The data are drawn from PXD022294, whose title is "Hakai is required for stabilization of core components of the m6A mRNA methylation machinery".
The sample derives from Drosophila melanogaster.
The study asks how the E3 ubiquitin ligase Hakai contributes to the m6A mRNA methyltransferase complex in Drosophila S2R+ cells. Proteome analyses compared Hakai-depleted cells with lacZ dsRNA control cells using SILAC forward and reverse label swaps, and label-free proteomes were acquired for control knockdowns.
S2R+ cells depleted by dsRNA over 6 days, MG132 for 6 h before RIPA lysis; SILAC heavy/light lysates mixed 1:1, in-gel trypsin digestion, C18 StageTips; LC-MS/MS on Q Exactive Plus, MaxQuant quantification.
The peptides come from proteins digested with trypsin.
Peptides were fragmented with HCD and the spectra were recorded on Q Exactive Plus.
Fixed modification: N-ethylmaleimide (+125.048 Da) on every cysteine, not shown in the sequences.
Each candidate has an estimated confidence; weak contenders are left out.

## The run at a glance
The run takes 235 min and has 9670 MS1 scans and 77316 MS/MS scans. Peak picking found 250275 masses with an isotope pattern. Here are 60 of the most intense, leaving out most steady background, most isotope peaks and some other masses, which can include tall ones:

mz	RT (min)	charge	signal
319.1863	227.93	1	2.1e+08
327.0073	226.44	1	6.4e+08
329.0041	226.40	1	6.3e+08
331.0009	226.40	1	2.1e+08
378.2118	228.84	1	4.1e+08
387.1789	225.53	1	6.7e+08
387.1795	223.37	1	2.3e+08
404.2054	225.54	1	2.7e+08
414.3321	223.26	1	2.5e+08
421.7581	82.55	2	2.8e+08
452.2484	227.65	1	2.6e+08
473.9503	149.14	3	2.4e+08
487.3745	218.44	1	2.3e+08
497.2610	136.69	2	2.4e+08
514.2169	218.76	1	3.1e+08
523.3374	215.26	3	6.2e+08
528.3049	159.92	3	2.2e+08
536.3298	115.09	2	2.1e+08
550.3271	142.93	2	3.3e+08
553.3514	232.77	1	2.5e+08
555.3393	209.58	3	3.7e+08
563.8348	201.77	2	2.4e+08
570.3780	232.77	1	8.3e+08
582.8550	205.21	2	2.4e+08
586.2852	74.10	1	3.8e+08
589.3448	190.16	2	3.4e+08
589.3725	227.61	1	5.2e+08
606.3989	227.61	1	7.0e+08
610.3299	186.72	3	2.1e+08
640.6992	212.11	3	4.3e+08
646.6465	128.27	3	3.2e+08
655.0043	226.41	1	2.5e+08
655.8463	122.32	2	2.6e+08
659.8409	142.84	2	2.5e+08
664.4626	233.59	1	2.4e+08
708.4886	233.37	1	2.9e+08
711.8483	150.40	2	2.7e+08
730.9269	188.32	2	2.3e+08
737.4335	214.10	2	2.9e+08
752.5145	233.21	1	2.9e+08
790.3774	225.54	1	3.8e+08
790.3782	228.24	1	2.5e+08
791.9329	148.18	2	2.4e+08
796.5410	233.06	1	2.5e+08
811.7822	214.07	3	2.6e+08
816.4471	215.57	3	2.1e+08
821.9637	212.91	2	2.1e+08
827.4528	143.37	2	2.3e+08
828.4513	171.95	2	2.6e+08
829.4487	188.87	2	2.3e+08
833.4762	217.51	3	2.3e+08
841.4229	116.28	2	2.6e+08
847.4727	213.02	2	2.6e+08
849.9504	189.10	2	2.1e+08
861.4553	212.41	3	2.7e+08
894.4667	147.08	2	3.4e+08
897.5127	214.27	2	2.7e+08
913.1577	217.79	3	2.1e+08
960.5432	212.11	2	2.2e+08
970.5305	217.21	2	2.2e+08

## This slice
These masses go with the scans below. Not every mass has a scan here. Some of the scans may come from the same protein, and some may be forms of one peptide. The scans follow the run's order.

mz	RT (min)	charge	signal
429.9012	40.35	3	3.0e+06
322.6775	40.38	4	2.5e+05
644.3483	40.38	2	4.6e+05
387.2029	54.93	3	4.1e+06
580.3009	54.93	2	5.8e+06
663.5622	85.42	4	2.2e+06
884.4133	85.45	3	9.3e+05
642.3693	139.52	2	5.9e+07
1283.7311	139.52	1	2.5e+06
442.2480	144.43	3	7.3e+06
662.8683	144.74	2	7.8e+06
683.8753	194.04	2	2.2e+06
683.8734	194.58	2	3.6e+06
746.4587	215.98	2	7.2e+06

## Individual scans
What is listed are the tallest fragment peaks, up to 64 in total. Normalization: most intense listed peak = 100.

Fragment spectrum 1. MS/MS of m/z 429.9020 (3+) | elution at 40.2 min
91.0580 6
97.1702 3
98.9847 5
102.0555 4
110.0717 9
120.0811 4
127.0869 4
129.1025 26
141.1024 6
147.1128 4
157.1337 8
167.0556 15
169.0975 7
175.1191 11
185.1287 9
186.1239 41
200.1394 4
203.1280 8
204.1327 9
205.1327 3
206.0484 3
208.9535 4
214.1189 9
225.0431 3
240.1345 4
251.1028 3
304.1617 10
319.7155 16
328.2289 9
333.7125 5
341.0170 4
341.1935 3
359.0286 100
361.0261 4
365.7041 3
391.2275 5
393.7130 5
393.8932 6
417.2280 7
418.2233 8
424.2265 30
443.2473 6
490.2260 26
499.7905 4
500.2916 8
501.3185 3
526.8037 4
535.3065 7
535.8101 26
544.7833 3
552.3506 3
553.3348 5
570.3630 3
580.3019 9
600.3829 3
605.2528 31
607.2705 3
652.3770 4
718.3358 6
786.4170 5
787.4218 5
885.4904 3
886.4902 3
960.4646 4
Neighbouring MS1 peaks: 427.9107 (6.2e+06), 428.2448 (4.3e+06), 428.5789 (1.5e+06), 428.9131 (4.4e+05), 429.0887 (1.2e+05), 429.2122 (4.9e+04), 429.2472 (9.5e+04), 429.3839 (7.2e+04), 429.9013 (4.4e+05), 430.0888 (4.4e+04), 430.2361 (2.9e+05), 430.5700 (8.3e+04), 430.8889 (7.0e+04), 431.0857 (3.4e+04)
Annotation: 175.12 is y1 | 304.16 is y2 | 490.23 is y4 | 605.25 is y5 | 718.34 is y6 | 960.46 is y8 | 544.78 is y9(2+) | 580.30 is y10(2+) | 200.14 is b2 | 570.36 is b5 | 552.35 is b5-H2O | 553.33 is b5-NH3 | 333.71 is b6-NH3(2+) | 391.23 is b7-NH3(2+) | 424.23 is precursor-NH3(3+) | 102.06 is immonium E
Sequence: KAKLEIDGEER [99%]
From: Serine/threonine-protein phosphatase 4 regulatory subunit 2 (PPP4R2r, Q9W2U4)

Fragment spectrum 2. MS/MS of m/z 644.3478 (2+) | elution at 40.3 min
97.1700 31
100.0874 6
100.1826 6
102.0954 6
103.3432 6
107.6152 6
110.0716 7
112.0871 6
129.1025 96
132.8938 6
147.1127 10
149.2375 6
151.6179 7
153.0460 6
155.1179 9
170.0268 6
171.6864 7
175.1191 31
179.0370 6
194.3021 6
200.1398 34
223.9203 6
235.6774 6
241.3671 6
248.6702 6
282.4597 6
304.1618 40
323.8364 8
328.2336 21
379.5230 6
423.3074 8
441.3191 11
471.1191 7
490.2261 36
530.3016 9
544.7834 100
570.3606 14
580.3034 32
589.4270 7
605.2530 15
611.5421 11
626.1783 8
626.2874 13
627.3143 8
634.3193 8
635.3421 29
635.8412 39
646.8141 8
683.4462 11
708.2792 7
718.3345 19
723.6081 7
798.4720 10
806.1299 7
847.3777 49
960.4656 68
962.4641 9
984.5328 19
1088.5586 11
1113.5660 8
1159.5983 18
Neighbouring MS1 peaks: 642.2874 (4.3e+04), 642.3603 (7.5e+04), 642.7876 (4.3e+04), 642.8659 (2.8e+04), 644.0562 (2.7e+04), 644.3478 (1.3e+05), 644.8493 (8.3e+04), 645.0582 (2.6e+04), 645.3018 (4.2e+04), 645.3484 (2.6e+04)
Same neutral mass as scan 1, at another charge and at about the same time. Shared peaks include scan 1's y1, y2, y4, y5, y6, y8, y9(2+) and y10(2+).
Annotation: 175.12 is y1 | 304.16 is y2 | 490.23 is y4 | 605.25 is y5 | 718.33 is y6 | 847.38 is y7 | 960.47 is y8 | 1088.56 is y9 | 544.78 is y9(2+) | 1159.60 is y10 | 580.30 is y10(2+) | 200.14 is b2 | 328.23 is b3 | 441.32 is b4 | 570.36 is b5 | 683.45 is b6 | 798.47 is b7 | 984.53 is b9 | 423.31 is b4-H2O | 635.34 is precursor-H2O(2+) | 635.84 is precursor-NH3(2+) | 112.09 is immonium R-NH3
Sequence: KAKLEIDGEER [99%]
From: Serine/threonine-protein phosphatase 4 regulatory subunit 2 (PPP4R2r, Q9W2U4)

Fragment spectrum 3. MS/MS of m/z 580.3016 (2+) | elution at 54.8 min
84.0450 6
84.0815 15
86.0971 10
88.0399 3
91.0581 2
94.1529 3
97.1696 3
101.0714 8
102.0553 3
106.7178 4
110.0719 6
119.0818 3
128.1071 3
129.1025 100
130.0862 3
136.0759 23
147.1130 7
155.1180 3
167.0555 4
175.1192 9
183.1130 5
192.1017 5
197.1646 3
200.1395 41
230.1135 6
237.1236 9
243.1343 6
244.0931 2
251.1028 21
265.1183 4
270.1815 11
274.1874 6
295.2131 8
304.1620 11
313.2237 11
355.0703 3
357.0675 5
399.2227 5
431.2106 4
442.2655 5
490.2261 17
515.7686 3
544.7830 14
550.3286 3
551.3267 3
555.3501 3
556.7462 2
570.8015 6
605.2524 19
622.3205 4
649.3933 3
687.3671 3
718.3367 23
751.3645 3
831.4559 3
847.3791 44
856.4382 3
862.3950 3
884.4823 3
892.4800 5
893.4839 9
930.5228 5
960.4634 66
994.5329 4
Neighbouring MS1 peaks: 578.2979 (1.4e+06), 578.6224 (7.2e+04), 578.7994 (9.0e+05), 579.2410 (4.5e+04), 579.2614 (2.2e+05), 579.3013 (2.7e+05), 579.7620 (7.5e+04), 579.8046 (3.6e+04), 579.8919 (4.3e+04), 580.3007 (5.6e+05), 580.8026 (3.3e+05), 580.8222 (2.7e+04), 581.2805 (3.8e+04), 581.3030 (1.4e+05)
Compared with scan 2, this peptide measures about 128.09 Da lighter. Recurring here: that scan's y1, y2, y4, y5, y6, y7, y8 and y9(2+). Moved by the same mass: that scan's b3 to 200.14 (b2 here), b4 to 313.22 (b3 here), b5 to 442.27 (b4 here), b6 to 555.35 (b5 here), b9 to 856.44 (b8 here).
Annotation: 175.12 is y1 | 304.16 is y2 | 490.23 is y4 | 605.25 is y5 | 718.34 is y6 | 847.38 is y7 | 960.46 is y8 | 544.78 is y9(2+) | 200.14 is b2 | 313.22 is b3 | 442.27 is b4 | 555.35 is b5 | 856.44 is b8 | 183.11 is b2-NH3 | 295.21 is b3-H2O | 243.13 is internal LE | 84.05 is immonium E-H2O | 84.08 is immonium K-NH3 | 86.10 is immonium L/I | 88.04 is immonium D | 102.06 is immonium E
Sequence: AKLEIDGEER [99%]
From: Serine/threonine-protein phosphatase 4 regulatory subunit 2 (PPP4R2r, Q9W2U4)

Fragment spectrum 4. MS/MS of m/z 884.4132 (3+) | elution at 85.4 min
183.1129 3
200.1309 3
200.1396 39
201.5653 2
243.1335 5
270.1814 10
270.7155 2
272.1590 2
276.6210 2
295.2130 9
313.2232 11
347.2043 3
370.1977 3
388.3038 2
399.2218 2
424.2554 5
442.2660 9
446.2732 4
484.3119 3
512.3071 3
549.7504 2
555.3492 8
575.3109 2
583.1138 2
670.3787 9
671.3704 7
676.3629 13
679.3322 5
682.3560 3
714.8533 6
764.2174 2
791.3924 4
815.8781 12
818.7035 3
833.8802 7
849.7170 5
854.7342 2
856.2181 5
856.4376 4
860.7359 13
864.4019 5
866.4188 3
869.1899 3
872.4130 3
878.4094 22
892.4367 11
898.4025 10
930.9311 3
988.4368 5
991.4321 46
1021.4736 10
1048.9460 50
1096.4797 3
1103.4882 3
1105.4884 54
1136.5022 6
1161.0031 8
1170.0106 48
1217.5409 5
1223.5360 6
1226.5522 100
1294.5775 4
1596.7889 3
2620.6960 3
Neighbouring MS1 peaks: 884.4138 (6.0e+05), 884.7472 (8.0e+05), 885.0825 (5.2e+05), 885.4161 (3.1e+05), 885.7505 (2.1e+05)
Compared with scan 3, the neutral mass is about 1491.63 Da heavier. Recurring here: scan 3's b2, b3, b4, b5 and b8.
Annotation: 347.20 is y3 | 446.27 is y4 | 575.31 is y5 | 676.36 is y6 | 791.39 is y7 | 892.44 is y8 | 1021.47 is y9 | 1136.50 is y10 | 1223.54 is y11 | 1294.58 is y12 | 833.88 is y15(2+) | 898.40 is y16(2+) | 991.43 is y18(2+) | 1048.95 is y19(2+) | 1105.49 is y20(2+) | 1170.01 is y21(2+) | 1226.55 is y22(2+) | 860.74 is y23(3+) | 200.14 is b2 | 313.22 is b3 | 442.27 is b4 | 555.35 is b5 | 670.38 is b6 | 856.44 is b8 | 679.33 is b12(2+) | 714.85 is b13(2+) | 815.88 is b15(2+) | 930.93 is b17(2+) | 988.44 is b18(2+) | 1103.49 is b20(2+) | 1096.48 is y20-H2O(2+) | 1161.00 is y21-H2O(2+) | 1217.54 is y22-H2O(2+) | 183.11 is b2-NH3 | 295.21 is b3-H2O | 424.26 is b4-H2O | 878.41 is precursor-H2O(3+) | 243.13 is internal LE | 272.16 is internal VAT | 484.31 is internal KLEI
Sequence: AKLEIDGEERSEASDETDTEVATR [99%]
From: Serine/threonine-protein phosphatase 4 regulatory subunit 2 (PPP4R2r, Q9W2U4)

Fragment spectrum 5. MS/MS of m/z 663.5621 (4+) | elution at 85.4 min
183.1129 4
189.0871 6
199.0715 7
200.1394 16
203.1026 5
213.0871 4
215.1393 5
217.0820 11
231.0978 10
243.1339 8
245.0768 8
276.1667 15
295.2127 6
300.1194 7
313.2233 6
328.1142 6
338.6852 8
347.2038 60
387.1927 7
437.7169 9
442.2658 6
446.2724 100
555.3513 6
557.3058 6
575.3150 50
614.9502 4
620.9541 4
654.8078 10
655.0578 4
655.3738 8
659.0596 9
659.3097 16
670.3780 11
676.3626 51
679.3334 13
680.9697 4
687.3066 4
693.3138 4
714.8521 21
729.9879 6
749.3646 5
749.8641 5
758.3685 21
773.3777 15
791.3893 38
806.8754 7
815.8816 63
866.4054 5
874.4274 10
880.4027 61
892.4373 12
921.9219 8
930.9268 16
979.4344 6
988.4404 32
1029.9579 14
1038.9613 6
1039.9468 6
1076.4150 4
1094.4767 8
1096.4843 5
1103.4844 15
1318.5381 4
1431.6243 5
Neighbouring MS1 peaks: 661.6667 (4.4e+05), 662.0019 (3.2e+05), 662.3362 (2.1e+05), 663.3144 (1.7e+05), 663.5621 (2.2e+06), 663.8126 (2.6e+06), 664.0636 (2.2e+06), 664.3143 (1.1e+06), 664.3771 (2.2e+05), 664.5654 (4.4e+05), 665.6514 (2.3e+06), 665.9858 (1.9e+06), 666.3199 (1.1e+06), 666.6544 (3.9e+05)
The same neutral mass as scan 4, in a different charge state and at about the same time. The peaks in common include scan 4's b18(2+), b20(2+), y3, y4, y5, y6, y7 and y8.
Annotation: 276.17 is y2 | 347.20 is y3 | 446.27 is y4 | 575.32 is y5 | 676.36 is y6 | 338.69 is y6(2+) | 791.39 is y7 | 892.44 is y8 | 200.14 is b2 | 313.22 is b3 | 442.27 is b4 | 555.35 is b5 | 670.38 is b6 | 679.33 is b12(2+) | 714.85 is b13(2+) | 758.37 is b14(2+) | 815.88 is b15(2+) | 880.40 is b16(2+) | 930.93 is b17(2+) | 620.95 is b17(3+) | 988.44 is b18(2+) | 1038.96 is b19(2+) | 1103.48 is b20(2+) | 557.31 is y5-H2O | 773.38 is y7-H2O | 387.19 is y7-H2O(2+) | 874.43 is y8-H2O | 437.72 is y8-H2O(2+) | 1039.95 is y19-H2O(2+) | 1096.48 is y20-H2O(2+) | 183.11 is b2-NH3 | 295.21 is b3-H2O | 749.36 is b14-H2O(2+) | 806.88 is b15-H2O(2+) | 921.92 is b17-H2O(2+) | 979.43 is b18-H2O(2+) | 1029.96 is b19-H2O(2+) | 1094.48 is b20-H2O(2+) | 659.06 is precursor-H2O(4+) | 659.31 is precursor-NH3(4+) | 189.09 is internal SE-CO | 199.07 is internal SE-H2O | 203.10 is internal ET-CO | 213.09 is internal ET-H2O | 215.14 is internal LE-CO | 217.08 is internal SE | 231.10 is internal ET | 243.13 is internal LE | 245.08 is internal DE | 749.86 is b14-H2O(2+) iso1
Sequence: AKLEIDGEERSEASDETDTEVATR [99%]
From: Serine/threonine-protein phosphatase 4 regulatory subunit 2 (PPP4R2r, Q9W2U4)

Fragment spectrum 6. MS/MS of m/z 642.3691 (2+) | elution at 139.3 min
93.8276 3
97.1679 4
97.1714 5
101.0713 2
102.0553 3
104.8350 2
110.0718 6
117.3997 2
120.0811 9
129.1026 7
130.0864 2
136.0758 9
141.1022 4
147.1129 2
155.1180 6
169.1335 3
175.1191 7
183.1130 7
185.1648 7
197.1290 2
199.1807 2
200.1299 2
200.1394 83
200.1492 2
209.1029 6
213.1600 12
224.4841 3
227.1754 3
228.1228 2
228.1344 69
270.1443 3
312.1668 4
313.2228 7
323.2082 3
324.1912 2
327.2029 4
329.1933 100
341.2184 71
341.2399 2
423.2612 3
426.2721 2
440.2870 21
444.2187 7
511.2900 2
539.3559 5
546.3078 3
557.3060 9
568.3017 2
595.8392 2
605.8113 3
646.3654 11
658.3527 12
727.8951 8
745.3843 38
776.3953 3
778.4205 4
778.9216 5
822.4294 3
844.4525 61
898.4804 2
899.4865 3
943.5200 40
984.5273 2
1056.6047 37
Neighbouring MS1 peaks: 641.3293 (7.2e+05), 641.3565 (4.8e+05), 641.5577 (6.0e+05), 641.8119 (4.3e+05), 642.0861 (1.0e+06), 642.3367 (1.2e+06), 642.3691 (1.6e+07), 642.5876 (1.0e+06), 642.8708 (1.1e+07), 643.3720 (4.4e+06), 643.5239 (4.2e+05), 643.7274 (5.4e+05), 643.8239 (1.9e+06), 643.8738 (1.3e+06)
Annotation: 175.12 is y1 | 329.19 is y3 | 444.22 is y4 | 557.31 is y5 | 658.35 is y6 | 745.38 is y7 | 844.45 is y8 | 943.52 is y9 | 1056.60 is y10 | 228.13 is b2 | 341.22 is b3 | 440.29 is b4 | 539.36 is b5 | 312.17 is y3-NH3 | 323.21 is b3-H2O | 324.19 is b3-NH3 | 423.26 is b4-NH3 | 200.14 is a2 | 313.22 is a3 | 185.16 is internal LV-CO | 199.18 is internal IL-CO | 213.16 is internal LV | 227.18 is internal IL
Sequence: NILVVSTIDPGR [99%]
From: Serine/threonine-protein phosphatase 4 regulatory subunit 2 (PPP4R2r, Q9W2U4)

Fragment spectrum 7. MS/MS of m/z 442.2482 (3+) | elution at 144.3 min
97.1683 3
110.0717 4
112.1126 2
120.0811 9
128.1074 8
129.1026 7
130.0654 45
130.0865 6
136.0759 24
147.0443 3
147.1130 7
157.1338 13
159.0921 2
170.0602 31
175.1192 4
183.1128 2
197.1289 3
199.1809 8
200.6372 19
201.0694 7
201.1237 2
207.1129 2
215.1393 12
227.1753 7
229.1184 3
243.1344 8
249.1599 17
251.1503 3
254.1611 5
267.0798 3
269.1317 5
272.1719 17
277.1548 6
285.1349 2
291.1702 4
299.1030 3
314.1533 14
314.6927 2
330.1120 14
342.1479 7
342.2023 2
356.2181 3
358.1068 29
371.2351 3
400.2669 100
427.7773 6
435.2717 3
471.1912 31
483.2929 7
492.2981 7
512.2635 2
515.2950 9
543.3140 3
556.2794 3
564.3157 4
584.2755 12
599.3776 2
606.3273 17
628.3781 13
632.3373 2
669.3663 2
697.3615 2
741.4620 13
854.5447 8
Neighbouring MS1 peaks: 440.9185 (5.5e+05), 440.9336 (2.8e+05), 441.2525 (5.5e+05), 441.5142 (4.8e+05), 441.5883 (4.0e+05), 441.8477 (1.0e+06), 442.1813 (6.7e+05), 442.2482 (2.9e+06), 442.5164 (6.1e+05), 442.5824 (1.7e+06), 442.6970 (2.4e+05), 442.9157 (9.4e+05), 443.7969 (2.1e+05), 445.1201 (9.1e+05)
Annotation: 147.11 is y1 | 400.27 is y3 | 200.64 is y3(2+) | 515.30 is y4 | 628.38 is y5 | 314.69 is y5(2+) | 741.46 is y6 | 371.24 is y6(2+) | 854.54 is y7 | 427.78 is y7(2+) | 492.30 is y8(2+) | 606.33 is y9(2+) | 342.15 is b2 | 471.19 is b3 | 584.28 is b4 | 697.36 is b5 | 129.10 is y1-H2O | 130.09 is y1-NH3 | 483.29 is y8-H2O(2+) | 314.15 is a2 | 556.28 is a4 | 669.37 is a5 | 199.18 is internal LL-CO | 201.12 is internal ID-CO | 215.14 is internal EL-CO | 227.18 is internal LL | 229.12 is internal ID | 243.13 is internal EL | 254.16 is internal PR | 330.11 is internal CE-CO | 342.20 is internal LID | 356.22 is internal ELL | 358.11 is internal CE
Sequence: LCELLIDPRK [99%]
From: Serine/threonine-protein phosphatase 4 regulatory subunit 2 (PPP4R2r, Q9W2U4)

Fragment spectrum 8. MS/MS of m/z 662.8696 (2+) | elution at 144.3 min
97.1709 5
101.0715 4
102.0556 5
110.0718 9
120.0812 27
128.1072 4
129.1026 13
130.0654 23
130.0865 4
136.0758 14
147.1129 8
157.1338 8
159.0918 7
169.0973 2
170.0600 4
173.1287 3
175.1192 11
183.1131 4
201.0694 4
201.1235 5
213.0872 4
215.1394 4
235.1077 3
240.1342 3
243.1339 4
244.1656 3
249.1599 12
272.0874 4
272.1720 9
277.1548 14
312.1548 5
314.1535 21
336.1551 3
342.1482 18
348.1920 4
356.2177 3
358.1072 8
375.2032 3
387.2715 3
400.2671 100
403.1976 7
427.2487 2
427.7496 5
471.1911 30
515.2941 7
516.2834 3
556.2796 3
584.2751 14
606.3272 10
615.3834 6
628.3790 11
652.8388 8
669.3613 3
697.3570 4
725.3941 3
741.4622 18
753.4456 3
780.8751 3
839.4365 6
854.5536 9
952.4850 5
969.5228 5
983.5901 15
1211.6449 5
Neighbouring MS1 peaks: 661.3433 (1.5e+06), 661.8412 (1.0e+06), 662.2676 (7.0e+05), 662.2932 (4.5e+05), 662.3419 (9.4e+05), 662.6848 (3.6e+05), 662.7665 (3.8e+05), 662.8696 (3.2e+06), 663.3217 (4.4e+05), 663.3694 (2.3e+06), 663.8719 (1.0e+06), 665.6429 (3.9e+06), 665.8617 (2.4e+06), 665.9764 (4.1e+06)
Same neutral mass as scan 7, at another charge and at about the same time. Recurring here: that scan's b5, y1, y3, y4, y5, y6, y7 and y9(2+).
Annotation: 147.11 is y1 | 400.27 is y3 | 515.29 is y4 | 628.38 is y5 | 741.46 is y6 | 854.55 is y7 | 983.59 is y8 | 1211.64 is y9 | 606.33 is y9(2+) | 342.15 is b2 | 471.19 is b3 | 584.28 is b4 | 697.36 is b5 | 129.10 is y1-H2O | 130.09 is y1-NH3 | 314.15 is a2 | 556.28 is a4 | 669.36 is a5 | 213.09 is internal DP | 215.14 is internal EL-CO | 243.13 is internal EL | 356.22 is internal ELL | 358.11 is internal CE | 102.06 is immonium E
Sequence: LCELLIDPRK [99%]
From: Serine/threonine-protein phosphatase 4 regulatory subunit 2 (PPP4R2r, Q9W2U4)

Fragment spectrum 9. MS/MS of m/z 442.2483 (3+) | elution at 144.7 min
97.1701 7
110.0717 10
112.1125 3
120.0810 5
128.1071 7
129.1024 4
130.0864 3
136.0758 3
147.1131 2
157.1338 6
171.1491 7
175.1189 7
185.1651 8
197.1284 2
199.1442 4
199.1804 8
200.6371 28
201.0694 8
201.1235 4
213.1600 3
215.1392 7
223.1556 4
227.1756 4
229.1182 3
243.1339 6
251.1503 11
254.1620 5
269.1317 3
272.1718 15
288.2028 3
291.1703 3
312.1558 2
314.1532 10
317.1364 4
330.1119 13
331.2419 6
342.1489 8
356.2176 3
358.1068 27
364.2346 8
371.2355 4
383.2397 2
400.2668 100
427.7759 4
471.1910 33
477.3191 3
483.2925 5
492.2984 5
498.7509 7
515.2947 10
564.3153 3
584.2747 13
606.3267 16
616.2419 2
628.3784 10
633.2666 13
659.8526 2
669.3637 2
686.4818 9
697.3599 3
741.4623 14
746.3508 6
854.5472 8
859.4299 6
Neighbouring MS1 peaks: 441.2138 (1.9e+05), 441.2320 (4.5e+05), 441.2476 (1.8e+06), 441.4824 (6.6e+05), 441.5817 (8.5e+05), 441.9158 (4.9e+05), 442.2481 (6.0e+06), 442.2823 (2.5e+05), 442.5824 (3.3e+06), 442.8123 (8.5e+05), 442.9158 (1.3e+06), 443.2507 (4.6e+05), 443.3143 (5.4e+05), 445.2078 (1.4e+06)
The same precursor as scan 7 and at about the same time. The peaks in common include scan 7's y4, y5, y6, y6(2+), y7, y7(2+), y8(2+) and y9(2+).
Annotation: 147.11 is y1 | 400.27 is y3 | 200.64 is y3(2+) | 515.29 is y4 | 628.38 is y5 | 741.46 is y6 | 371.24 is y6(2+) | 854.55 is y7 | 427.78 is y7(2+) | 492.30 is y8(2+) | 606.33 is y9(2+) | 342.15 is b2 | 471.19 is b3 | 584.27 is b4 | 697.36 is b5 | 129.10 is y1-H2O | 130.09 is y1-NH3 | 383.24 is y3-NH3 | 483.29 is y8-H2O(2+) | 314.15 is a2 | 669.36 is a5 | 199.18 is internal LL-CO | 201.12 is internal ID-CO | 215.14 is internal EL-CO | 227.18 is internal LL | 229.12 is internal ID | 243.13 is internal EL | 254.16 is internal PR | 330.11 is internal CE-CO | 356.22 is internal ELL | 358.11 is internal CE
Sequence: LCELLIDPRK [99%]
From: Serine/threonine-protein phosphatase 4 regulatory subunit 2 (PPP4R2r, Q9W2U4)

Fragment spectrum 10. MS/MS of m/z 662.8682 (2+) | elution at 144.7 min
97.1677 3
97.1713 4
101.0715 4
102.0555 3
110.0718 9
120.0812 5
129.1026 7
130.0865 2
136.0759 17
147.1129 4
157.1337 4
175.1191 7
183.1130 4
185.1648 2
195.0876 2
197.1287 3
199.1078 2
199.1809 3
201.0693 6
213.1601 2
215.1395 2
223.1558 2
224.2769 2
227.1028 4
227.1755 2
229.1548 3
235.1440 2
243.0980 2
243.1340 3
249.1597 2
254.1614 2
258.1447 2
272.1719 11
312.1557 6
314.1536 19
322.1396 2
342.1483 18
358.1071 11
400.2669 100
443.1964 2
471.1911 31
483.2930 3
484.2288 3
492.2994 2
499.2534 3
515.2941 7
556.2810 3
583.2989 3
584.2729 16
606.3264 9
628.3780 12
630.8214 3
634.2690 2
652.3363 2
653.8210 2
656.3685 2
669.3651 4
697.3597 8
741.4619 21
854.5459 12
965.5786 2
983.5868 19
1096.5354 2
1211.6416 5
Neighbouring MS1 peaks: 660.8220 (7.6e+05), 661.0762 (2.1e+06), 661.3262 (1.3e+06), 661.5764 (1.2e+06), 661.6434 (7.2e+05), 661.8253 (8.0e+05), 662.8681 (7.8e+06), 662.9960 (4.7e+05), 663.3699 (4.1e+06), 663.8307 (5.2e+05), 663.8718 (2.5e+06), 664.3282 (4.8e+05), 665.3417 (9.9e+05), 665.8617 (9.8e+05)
The same neutral mass as scan 7, at another charge and at about the same time. The peaks in common include scan 7's y1, y3, y4, y5, y6, y7, y8(2+) and y9(2+).
Annotation: 147.11 is y1 | 400.27 is y3 | 515.29 is y4 | 628.38 is y5 | 741.46 is y6 | 854.55 is y7 | 983.59 is y8 | 492.30 is y8(2+) | 1211.64 is y9 | 606.33 is y9(2+) | 342.15 is b2 | 471.19 is b3 | 584.27 is b4 | 697.36 is b5 | 129.10 is y1-H2O | 130.09 is y1-NH3 | 965.58 is y8-H2O | 483.29 is y8-H2O(2+) | 314.15 is a2 | 443.20 is a3 | 556.28 is a4 | 669.37 is a5 | 199.18 is internal LL-CO | 215.14 is internal EL-CO | 227.18 is internal LL | 243.13 is internal EL | 254.16 is internal PR | 358.11 is internal CE | 102.06 is immonium E
Sequence: LCELLIDPRK [99%]
From: Serine/threonine-protein phosphatase 4 regulatory subunit 2 (PPP4R2r, Q9W2U4)

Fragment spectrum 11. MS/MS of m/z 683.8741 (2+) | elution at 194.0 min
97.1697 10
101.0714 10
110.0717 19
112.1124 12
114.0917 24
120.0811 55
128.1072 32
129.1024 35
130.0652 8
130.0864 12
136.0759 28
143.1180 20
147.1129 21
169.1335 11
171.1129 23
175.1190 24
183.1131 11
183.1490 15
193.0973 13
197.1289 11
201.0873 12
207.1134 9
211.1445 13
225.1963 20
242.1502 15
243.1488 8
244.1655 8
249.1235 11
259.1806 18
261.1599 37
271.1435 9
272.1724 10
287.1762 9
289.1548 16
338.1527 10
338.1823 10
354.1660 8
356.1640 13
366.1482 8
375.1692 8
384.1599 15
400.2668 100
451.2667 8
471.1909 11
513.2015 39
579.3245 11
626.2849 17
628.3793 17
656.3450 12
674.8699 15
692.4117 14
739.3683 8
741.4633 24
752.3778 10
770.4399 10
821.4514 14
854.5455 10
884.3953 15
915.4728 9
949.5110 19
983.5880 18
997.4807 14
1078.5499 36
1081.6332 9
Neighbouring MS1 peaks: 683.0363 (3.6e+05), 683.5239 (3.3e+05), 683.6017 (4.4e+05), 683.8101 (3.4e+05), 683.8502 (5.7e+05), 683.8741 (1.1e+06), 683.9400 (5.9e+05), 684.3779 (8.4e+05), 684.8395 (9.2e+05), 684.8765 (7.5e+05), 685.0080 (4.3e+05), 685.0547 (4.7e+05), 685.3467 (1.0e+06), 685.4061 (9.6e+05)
Against scan 8, the neutral mass is about 42.01 Da heavier. Recurring here: scan 8's y1, y3, y5, y6, y7 and y8. Shifted by that mass: that scan's b2 to 384.16, b3 to 513.20, b4 to 626.28, b5 to 739.37.
Annotation: 147.11 is y1 | 400.27 is y3 | 628.38 is y5 | 741.46 is y6 | 854.55 is y7 | 983.59 is y8 | 384.16 is b2 | 513.20 is b3 | 626.28 is b4 | 739.37 is b5 | 129.10 is y1-H2O | 130.09 is y1-NH3 | 366.15 is b2-H2O | 128.11 is a1 | 356.16 is a2 | 674.87 is precursor-H2O(2+) | 471.19 is internal CEL
Sequence: (+42.01)-LCELLIDPRK [90%]
From: Serine/threonine-protein phosphatase 4 regulatory subunit 2 (PPP4R2r, Q9W2U4)

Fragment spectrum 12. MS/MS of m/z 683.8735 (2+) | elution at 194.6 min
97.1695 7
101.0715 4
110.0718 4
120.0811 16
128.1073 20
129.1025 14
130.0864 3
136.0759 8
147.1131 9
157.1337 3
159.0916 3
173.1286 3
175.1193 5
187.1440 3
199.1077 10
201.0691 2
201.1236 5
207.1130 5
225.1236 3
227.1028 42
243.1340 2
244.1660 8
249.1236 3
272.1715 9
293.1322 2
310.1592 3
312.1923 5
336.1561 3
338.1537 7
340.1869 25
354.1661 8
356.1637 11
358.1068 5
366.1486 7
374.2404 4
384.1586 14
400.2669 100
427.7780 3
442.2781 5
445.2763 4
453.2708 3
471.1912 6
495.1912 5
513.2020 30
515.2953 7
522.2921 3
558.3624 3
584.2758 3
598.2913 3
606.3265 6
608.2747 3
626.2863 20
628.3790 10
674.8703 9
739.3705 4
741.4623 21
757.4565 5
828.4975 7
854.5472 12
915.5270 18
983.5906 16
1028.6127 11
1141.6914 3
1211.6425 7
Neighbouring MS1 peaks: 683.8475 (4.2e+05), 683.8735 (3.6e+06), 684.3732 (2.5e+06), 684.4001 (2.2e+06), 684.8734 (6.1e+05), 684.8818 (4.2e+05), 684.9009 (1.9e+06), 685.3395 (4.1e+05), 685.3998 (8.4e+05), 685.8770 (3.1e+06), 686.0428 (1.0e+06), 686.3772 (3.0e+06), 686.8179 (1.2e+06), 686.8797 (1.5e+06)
The same precursor as scan 11. Shared peaks include that scan's b4, b5, y1, y3, y5, y6, y7 and y8.
Annotation: 147.11 is y1 | 400.27 is y3 | 515.30 is y4 | 628.38 is y5 | 741.46 is y6 | 854.55 is y7 | 427.78 is y7(2+) | 983.59 is y8 | 1211.64 is y9 | 606.33 is y9(2+) | 384.16 is b2 | 513.20 is b3 | 626.29 is b4 | 739.37 is b5 | 129.10 is y1-H2O | 130.09 is y1-NH3 | 366.15 is b2-H2O | 495.19 is b3-H2O | 608.27 is b4-H2O | 128.11 is a1 | 356.16 is a2 | 598.29 is a4 | 674.87 is precursor-H2O(2+) | 225.12 is internal EL-H2O | 243.13 is internal EL | 358.11 is internal CE | 471.19 is internal CEL | 584.28 is internal CELL
Sequence: (+42.01)-LCELLIDPRK [85%]; else other [15%]
From: Serine/threonine-protein phosphatase 4 regulatory subunit 2 (PPP4R2r, Q9W2U4)

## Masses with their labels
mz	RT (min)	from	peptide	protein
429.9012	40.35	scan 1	KAKLEIDGEER	PPP4R2r
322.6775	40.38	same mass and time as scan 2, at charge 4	KAKLEIDGEER	PPP4R2r
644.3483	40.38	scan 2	KAKLEIDGEER	PPP4R2r
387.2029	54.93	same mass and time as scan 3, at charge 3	AKLEIDGEER	PPP4R2r
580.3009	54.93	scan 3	AKLEIDGEER	PPP4R2r
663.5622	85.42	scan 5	AKLEIDGEERSEASDETDTEVATR	PPP4R2r
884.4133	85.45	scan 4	AKLEIDGEERSEASDETDTEVATR	PPP4R2r
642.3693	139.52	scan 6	NILVVSTIDPGR	PPP4R2r
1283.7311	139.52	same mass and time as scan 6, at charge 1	NILVVSTIDPGR	PPP4R2r
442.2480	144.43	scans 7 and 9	LCELLIDPRK	PPP4R2r
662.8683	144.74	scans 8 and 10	LCELLIDPRK	PPP4R2r
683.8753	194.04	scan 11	(+42.01)-LCELLIDPRK	PPP4R2r
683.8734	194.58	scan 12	(+42.01)-LCELLIDPRK	PPP4R2r
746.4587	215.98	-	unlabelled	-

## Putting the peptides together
- Scans 1, 2, 3, 4, 5, 6, 7, 8, 9, 10, 11 and 12: 5 peptides of Serine/threonine-protein phosphatase 4 regulatory subunit 2 (PPP4R2r, Q9W2U4). These scans cover residues 109-118, 133-144 and 212-236 of its 609 residues.